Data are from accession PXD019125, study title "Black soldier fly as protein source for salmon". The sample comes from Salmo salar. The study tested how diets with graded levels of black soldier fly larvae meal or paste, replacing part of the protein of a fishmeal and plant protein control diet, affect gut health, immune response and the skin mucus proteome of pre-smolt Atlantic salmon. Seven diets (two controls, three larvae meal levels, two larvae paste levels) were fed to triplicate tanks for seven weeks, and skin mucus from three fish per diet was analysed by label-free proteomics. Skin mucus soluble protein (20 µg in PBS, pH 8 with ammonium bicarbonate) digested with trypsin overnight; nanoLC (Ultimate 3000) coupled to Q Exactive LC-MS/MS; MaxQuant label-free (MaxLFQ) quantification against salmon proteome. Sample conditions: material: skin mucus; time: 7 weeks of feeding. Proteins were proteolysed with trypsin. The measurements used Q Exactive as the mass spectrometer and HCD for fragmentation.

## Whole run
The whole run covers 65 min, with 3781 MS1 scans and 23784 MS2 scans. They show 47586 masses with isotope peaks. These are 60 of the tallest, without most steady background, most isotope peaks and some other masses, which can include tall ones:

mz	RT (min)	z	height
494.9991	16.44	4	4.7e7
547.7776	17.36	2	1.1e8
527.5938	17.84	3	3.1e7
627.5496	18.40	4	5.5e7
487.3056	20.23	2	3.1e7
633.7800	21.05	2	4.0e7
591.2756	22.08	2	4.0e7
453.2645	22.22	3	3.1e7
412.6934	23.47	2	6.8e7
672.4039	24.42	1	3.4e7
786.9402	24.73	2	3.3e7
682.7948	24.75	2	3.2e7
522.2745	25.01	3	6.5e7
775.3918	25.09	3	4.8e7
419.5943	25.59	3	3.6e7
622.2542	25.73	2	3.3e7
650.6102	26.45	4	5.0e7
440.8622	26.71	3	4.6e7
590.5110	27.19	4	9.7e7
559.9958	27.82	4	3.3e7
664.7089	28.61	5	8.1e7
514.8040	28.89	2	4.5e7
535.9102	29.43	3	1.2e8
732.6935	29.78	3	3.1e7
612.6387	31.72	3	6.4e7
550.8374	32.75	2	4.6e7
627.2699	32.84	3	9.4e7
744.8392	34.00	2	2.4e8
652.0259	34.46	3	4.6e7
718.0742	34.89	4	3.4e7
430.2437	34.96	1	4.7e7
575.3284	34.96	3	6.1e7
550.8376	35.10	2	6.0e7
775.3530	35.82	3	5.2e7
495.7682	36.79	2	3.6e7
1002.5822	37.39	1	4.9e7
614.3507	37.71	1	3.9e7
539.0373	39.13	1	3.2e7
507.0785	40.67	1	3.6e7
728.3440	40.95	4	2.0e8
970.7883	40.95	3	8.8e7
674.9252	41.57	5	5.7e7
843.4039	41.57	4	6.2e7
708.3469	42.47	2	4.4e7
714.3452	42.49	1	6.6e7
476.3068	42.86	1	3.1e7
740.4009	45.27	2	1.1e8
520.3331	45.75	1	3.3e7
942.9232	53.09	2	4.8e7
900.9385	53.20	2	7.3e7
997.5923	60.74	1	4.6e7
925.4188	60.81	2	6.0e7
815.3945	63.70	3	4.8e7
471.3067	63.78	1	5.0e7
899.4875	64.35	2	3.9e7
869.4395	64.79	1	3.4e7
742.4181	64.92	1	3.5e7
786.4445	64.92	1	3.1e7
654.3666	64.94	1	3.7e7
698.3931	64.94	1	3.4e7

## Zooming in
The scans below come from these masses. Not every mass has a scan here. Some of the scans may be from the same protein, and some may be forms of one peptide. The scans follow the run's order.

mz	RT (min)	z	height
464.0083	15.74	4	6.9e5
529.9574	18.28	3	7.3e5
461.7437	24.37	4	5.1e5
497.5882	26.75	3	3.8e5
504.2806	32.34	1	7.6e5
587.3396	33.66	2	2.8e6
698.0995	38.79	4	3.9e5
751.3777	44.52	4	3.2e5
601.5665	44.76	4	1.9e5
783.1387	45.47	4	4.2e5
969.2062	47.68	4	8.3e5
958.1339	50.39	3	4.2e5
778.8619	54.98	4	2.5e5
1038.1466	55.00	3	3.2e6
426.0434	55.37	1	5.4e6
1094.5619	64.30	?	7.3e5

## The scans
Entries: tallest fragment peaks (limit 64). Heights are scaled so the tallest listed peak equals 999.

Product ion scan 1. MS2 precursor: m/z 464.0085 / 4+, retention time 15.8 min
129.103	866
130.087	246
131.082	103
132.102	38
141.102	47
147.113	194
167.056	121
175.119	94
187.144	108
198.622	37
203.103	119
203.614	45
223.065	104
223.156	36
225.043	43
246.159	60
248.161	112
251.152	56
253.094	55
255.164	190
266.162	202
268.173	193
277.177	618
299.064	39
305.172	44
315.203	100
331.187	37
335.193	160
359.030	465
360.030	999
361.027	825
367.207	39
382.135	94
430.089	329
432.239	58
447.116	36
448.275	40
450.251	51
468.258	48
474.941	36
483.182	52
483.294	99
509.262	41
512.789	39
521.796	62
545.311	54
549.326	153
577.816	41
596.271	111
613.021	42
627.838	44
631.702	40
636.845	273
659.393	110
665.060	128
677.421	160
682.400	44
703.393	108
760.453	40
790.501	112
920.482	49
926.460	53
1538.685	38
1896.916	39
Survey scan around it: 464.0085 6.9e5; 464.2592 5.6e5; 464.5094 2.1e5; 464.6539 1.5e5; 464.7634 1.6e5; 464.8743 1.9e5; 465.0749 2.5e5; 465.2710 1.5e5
Rank 1: HKTTITEDHLKTISTK - 0.99
From: Albumin 1 (alb1, P21848) (or a close relative)
Identified fragments:
y1 +K: 147.113
y2 +T: 248.161
y3 +S: 335.193
y4 +I: 448.275
y5 +T: 549.326
y6 +K: 677.421
y7 +L: 790.501
y9++ +DH: 521.796
y11++ +TE: 636.845
b2 +HK: 266.162
b3 +T: 367.207
b4 +T: 468.258
b8: 926.460
y1-H2O: 129.103
y1-NH3: 130.087
y9-H2O++: 512.789
y11-H2O++: 627.838
b4-H2O: 450.251
EDH internal: 382.135
TEDH internal: 483.182

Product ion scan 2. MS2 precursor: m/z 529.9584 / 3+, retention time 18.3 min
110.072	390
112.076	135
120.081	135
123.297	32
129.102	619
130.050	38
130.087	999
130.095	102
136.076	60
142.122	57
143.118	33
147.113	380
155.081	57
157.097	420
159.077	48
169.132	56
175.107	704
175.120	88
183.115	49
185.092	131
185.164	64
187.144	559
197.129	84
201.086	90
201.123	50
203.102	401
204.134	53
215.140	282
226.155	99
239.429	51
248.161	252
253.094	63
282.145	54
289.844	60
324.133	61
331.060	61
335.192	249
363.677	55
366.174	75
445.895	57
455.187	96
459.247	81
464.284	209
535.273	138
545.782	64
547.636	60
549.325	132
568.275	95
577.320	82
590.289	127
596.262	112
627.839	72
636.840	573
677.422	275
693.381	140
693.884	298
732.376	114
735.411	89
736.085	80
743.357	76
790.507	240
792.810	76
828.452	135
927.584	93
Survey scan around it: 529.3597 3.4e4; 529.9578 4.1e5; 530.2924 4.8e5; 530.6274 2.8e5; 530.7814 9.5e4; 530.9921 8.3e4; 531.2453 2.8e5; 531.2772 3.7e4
Compared with scan 1, the neutral mass is about 265.15 Da lighter. Shared peaks include that scan's y1, y2, y3, y5, y6, y7 and y11++. Moved by the same mass: that scan's b4 to 203.102 (b2 here).
Rank 1: TTITEDHLKTISTK - 0.99
From: Albumin 1 (alb1, P21848) (or a close relative)
Identified fragments:
y1 +K: 147.113
y2 +T: 248.161
y3 +S: 335.192
y5 +TI: 549.325
y6 +K: 677.422
y7 +L: 790.507
y8++ +H: 464.284
y11++ +TED: 636.840
y12++ +I: 693.381
b2 +TT: 203.102
y1-H2O: 129.102
y1-NH3: 130.087
y10-H2O++: 577.320
y11-H2O++: 627.839
b2-H2O: 185.092
a2: 175.107
TI-CO internal: 187.144
TI-H2O internal: 197.129
IS internal: 201.123
TI internal: 215.140
DH internal: 253.094
DHL internal: 366.174
H immonium: 110.072

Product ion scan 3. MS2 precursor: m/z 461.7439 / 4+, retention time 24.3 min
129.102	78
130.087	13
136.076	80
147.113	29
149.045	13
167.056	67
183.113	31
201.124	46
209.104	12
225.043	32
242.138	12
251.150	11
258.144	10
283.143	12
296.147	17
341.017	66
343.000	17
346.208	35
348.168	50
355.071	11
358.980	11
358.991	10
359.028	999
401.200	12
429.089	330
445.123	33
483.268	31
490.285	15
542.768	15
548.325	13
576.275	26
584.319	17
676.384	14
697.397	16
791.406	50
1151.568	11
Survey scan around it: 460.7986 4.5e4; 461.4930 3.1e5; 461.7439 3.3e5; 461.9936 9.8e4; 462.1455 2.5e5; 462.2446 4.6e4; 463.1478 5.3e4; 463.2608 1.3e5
Rank 1: EVHLDKNYFLTHAQK selected as M+1 - 0.90
From: Calpain-2 catalytic subunit (LOC106578800, A0ABM3DHG7)
Identified fragments:
y1 +K: 147.113
y3 +AQ: 346.208
y4 +H: 483.268
y4++: 242.138
y5 +T: 584.319
y6 +L: 697.397
y1-H2O: 129.102
y1-NH3: 130.087
y2-NH3: 258.144
b3-H2O: 348.168
b5-H2O: 576.275
a2: 201.124
Y immonium: 136.076

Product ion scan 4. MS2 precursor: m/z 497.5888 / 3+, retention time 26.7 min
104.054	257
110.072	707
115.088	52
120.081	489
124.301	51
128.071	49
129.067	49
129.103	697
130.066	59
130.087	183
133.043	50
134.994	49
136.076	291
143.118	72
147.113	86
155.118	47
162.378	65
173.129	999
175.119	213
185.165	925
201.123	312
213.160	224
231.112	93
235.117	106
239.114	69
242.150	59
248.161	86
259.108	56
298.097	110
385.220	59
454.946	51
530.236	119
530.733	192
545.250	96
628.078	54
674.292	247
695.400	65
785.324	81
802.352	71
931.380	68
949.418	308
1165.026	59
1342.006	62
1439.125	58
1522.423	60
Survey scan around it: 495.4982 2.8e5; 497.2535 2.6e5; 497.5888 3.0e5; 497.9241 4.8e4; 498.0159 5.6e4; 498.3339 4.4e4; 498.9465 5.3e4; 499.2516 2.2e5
Rank 1: VLSLQFQEC(+57.02)HTK selected as M+1 - 0.99
From: Ras GTPase-activating protein-binding protein 2 isoform X1 (LOC106610282, A0A1S3SL12)
Identified fragments:
y1 +K: 147.113
y2 +T: 248.161
y3 +H: 385.220
y4 +C(+57.02): 545.250
y5 +E: 674.292
y6 +Q: 802.352
y7 +F: 949.418
b2 +VL: 213.160
y1-H2O: 129.103
y1-NH3: 130.087
y6-NH3: 785.324
y8-H2O++: 530.236
y8-NH3++: 530.733
a2: 185.165
LS-CO internal: 173.129
LS internal: 201.123
HT internal: 239.114
LQ internal: 242.150
C(+57.02)H internal: 298.097
H immonium: 110.072
F immonium: 120.081
C(cam) immonium: 133.043

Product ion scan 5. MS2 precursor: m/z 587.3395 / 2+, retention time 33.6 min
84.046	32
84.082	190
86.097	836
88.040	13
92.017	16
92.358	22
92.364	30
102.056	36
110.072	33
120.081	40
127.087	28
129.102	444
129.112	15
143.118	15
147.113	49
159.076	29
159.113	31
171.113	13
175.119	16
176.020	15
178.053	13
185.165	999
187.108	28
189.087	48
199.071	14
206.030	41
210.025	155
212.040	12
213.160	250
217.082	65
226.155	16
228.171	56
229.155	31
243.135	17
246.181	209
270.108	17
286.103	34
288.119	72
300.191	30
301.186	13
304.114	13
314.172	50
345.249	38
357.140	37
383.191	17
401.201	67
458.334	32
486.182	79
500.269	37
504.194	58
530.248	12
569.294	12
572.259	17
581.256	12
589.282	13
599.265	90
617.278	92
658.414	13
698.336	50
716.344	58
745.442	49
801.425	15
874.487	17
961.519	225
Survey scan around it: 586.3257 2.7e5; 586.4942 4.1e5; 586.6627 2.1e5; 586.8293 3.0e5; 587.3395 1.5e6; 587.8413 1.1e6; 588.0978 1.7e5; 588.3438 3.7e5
Rank 1: LVSESAELVKV - 0.99
From: Albumin 1 (alb1, P21848) (or a close relative)
Identified fragments:
y2 +KV: 246.181
y3 +V: 345.249
y4 +L: 458.334
y6 +AE: 658.414
y7 +S: 745.442
y8 +E: 874.487
y9 +S: 961.519
b2 +LV: 213.160
b3 +S: 300.191
b7: 716.344
y2-H2O: 228.171
y2-NH3: 229.155
b6-H2O: 569.294
b7-H2O: 698.336
a2: 185.165
SA internal: 159.076
VS-CO internal: 159.113
VS internal: 187.108
SE-CO internal: 189.087
SE-H2O internal: 199.071
SE internal: 217.082
EL internal: 243.135
ESA-H2O internal: 270.108
SES-H2O internal: 286.103
ESA internal: 288.119
SES internal: 304.114
AEL internal: 314.172
SAEL internal: 401.201
E-H2O immonium: 84.046
K-NH3 immonium: 84.082
L/I immonium: 86.097
E immonium: 102.056

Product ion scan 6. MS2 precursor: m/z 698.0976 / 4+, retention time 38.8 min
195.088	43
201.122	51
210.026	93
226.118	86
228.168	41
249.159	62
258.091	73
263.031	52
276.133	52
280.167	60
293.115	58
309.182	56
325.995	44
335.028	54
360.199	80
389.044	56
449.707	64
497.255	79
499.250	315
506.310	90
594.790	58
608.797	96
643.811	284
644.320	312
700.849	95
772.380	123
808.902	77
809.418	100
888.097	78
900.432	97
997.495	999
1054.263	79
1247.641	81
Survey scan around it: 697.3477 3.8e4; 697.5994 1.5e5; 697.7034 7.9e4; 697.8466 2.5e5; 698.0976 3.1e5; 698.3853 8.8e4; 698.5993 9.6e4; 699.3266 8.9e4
Rank 1: KVGEDMHTIGFAIYEVPQQFHGQR selected as M+2 - 0.90
From: Calpain-2 catalytic subunit (LOC106578800, A0ABM3DHG7)
Identified fragments:
y3 +GQR: 360.199
y4 +H: 497.255
y5 +F: 644.320
y6 +Q: 772.380
y7 +Q: 900.432
y8 +P: 997.495
y8++: 499.250
b2 +KV: 228.168
b8++: 449.707
b12++: 643.811
HG internal: 195.088
PQ internal: 226.118
QF internal: 276.133

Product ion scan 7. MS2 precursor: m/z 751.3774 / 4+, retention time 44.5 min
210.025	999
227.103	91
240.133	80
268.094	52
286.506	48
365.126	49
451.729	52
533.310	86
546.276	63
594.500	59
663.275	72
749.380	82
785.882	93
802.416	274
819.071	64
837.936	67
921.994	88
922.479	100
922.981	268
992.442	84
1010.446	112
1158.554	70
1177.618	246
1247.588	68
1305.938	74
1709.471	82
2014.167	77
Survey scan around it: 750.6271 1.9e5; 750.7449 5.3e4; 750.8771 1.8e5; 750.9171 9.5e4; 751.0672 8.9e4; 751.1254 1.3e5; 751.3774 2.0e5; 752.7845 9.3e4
Rank 1: KGSIFTDC(+57.02)TFPAAPESLGFKELGPNTSK selected as M+3 - 0.90
From: Calpain-2 catalytic subunit (LOC106578800, A0ABM3DHG7)
Identified fragments:
y11: 1177.618
y15++: 802.416
y16++ +A: 837.936
b5: 533.310
b7 +TD: 749.380
b9-H2O: 992.442
PAA internal: 240.133

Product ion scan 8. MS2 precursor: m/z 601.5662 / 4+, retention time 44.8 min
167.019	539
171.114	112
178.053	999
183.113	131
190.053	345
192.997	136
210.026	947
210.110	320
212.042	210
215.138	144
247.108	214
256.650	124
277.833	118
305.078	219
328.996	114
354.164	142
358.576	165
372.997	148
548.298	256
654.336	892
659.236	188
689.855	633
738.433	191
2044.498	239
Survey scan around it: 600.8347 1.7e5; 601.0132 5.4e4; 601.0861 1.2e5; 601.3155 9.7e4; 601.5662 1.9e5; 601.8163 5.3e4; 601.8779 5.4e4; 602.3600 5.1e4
Rank 1: QYYTLLNKAPDFLHRFYGR selected as M+1 - 0.60
From: Ras GTPase-activating protein-binding protein 2 isoform X1 (LOC106610282, A0A1S3SL12), if the peptide is right
Identified fragments:
y11++: 689.855
b9++: 548.298
b11++ +PD: 654.336

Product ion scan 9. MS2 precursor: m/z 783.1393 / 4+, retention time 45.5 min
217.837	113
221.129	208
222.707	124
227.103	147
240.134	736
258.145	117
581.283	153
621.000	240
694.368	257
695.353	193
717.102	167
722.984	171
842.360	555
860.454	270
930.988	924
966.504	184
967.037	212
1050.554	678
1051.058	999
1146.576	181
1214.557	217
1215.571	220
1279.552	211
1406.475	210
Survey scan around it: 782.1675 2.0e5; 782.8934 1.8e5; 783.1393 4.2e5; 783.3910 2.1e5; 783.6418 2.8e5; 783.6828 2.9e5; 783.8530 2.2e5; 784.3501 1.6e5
Rank 1: GSIFTDC(+57.02)TFPAAPESLGFKELGPNTSKTR selected as M+1 - 0.60
From: Calpain-2 catalytic subunit (LOC106578800, A0ABM3DHG7), if the peptide is right
Identified fragments:
y8: 860.454
y17++: 930.988
y17+++: 621.000
y18++ +A: 966.504
y20++ +PA: 1050.554
b3 +GSI: 258.145
b3-H2O: 240.134
PE internal: 227.103
y20++ 13C: 1051.058

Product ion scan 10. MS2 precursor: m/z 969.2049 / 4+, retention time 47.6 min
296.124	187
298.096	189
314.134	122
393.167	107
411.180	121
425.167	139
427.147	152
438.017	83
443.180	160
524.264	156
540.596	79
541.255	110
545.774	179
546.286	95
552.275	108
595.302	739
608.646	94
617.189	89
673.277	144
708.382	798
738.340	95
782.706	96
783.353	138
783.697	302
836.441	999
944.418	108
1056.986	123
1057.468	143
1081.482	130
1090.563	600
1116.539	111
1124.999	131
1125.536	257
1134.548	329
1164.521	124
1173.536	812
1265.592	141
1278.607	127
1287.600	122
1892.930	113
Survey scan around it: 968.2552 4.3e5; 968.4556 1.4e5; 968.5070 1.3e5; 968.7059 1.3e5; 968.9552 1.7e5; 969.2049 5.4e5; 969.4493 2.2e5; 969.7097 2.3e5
Rank 1: HC(+57.02)ILAIQPDTEFTPPELDASSFHMGPELC(+57.02)TKDSK selected as M+2 - 0.90
From: Albumin 1 (alb1, P21848) (or a close relative)
Identified fragments:
y6: 738.340
y10: 1134.548
y11 +M: 1265.592
y20++: 1124.999
y21++ +P: 1173.536
y21+++: 782.706
b2 +HC(+57.02): 298.096
b3 +I: 411.180
b4 +L: 524.264
b5 +A: 595.302
b6 +I: 708.382
b7 +Q: 836.441
b11: 1278.607
y10-H2O: 1116.539
y21-H2O++: 1164.521
b3-H2O: 393.167
PDT-H2O internal: 296.124
PDT internal: 314.134
PDTE internal: 443.180

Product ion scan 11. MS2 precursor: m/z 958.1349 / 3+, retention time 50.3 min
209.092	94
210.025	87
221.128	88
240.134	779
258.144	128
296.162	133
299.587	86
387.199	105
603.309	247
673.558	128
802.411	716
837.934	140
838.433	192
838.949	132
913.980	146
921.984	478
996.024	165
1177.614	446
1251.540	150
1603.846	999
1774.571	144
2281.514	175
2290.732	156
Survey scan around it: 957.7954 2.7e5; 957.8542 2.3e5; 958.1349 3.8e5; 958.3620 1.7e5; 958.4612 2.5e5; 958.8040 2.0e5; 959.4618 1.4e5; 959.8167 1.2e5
Rank 1: GSIFTDC(+57.02)TFPAAPESLGFKELGPNTSK selected as M+1 - 0.60
From: Calpain-2 catalytic subunit (LOC106578800, A0ABM3DHG7), if the peptide is right
Identified fragments:
y6: 603.309
y11: 1177.614
y15: 1603.846
y15++: 802.411
y16++ +A: 837.934
y18++ +PA: 921.984
b3 +GSI: 258.144
b3-H2O: 240.134
b4-H2O: 387.199
y16++ 13C: 838.433

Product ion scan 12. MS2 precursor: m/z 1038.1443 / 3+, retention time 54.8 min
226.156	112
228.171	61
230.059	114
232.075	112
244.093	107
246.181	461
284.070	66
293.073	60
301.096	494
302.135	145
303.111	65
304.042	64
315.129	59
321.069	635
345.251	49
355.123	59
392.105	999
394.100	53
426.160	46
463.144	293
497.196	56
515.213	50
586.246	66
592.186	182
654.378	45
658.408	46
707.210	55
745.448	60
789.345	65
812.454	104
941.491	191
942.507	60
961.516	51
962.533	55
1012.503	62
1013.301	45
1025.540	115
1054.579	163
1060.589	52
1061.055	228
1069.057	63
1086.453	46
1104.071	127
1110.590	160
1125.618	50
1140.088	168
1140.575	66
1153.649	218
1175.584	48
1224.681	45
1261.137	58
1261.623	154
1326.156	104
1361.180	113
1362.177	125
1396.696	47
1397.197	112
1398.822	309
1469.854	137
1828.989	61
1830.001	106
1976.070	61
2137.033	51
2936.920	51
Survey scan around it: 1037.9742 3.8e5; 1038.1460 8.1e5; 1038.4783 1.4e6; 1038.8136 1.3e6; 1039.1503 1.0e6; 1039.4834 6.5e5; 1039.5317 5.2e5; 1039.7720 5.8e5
Against scan 5, the neutral mass is about 1938.75 Da heavier. Shared peaks include that scan's y2, y3, y6, y7 and y9.
Rank 1: C(+57.02)C(+57.02)AAEDQAAC(+57.02)FTEEAPKLVSESAELVKV - 0.99
From: Albumin 1 (alb1, P21848) (or a close relative)
Identified fragments:
y2 +KV: 246.181
y3 +V: 345.251
y6 +AEL: 658.408
y7 +S: 745.448
y9 +SE: 961.516
y10 +V: 1060.589
y13 +PKL: 1398.822
y14 +A: 1469.854
y17 +TEE: 1828.989
y18 +F: 1976.070
y20++ +AC(+57.02): 1104.071
y23++ +DQA: 1261.137
y25++ +AE: 1361.180
y26++ +A: 1396.696
b2 +C(+57.02)C(+57.02): 321.069
b3 +A: 392.105
b4 +A: 463.144
b5 +E: 592.186
b6 +D: 707.210
y2-H2O: 228.171
a2: 293.073
PK internal: 226.156
C(+57.02)A internal: 232.075
DQ internal: 244.093
C(+57.02)AA internal: 303.111
DQA internal: 315.129
y26++ 13C: 1397.197
y17 13C: 1830.001

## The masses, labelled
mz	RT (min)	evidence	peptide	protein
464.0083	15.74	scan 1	HKTTITEDHLKTISTK	alb1 (or a close relative)
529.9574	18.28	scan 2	TTITEDHLKTISTK	alb1 (or a close relative)
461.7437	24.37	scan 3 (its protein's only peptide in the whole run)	EVHLDKNYFLTHAQK selected as M+1	Calpain-2 catalytic subunit (A0ABM3DHG7) (rests on one peptide)
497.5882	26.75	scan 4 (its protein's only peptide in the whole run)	VLSLQFQEC(+57.02)HTK selected as M+1	Ras GTPase-activating protein-binding protein 2 isoform X1 (A0A1S3SL12) (rests on one peptide)
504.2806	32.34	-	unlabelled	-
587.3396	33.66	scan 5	LVSESAELVKV	alb1 (or a close relative)
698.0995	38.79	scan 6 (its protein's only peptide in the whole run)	KVGEDMHTIGFAIYEVPQQFHGQR selected as M+2	Calpain-2 catalytic subunit (A0ABM3DHG7) (rests on one peptide)
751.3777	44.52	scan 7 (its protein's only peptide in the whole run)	KGSIFTDC(+57.02)TFPAAPESLGFKELGPNTSK selected as M+3	Calpain-2 catalytic subunit (A0ABM3DHG7) (rests on one peptide)
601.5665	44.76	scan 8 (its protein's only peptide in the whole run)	QYYTLLNKAPDFLHRFYGR selected as M+1 (uncertain)	Ras GTPase-activating protein-binding protein 2 isoform X1 (A0A1S3SL12), if the peptide is right (rests on one peptide)
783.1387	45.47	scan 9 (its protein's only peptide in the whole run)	GSIFTDC(+57.02)TFPAAPESLGFKELGPNTSKTR selected as M+1 (uncertain)	Calpain-2 catalytic subunit (A0ABM3DHG7), if the peptide is right (rests on one peptide)
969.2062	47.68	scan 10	HC(+57.02)ILAIQPDTEFTPPELDASSFHMGPELC(+57.02)TKDSK selected as M+2	alb1 (or a close relative)
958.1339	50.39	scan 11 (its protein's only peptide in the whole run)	GSIFTDC(+57.02)TFPAAPESLGFKELGPNTSK selected as M+1 (uncertain)	Calpain-2 catalytic subunit (A0ABM3DHG7), if the peptide is right (rests on one peptide)
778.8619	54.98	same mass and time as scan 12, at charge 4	C(+57.02)C(+57.02)AAEDQAAC(+57.02)FTEEAPKLVSESAELVKV	alb1 (or a close relative)
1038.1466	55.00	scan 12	C(+57.02)C(+57.02)AAEDQAAC(+57.02)FTEEAPKLVSESAELVKV	alb1 (or a close relative)
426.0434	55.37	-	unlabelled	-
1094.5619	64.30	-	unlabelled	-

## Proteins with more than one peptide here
- Scans 1, 2, 5, 10 and 12: 5 peptides of Albumin 1 (alb1, P21848). These scans cover residues 509-542, 558-573 and 581-608 of its 608 residues. Each could also come from a close relative.
- Scans 3, 6 and 7: 3 peptides of Calpain-2 catalytic subunit (LOC106578800, A0ABM3DHG7). These scans cover residues 42-69 and 420-458 of its 699 residues. Scans 9 and 11 may belong here too.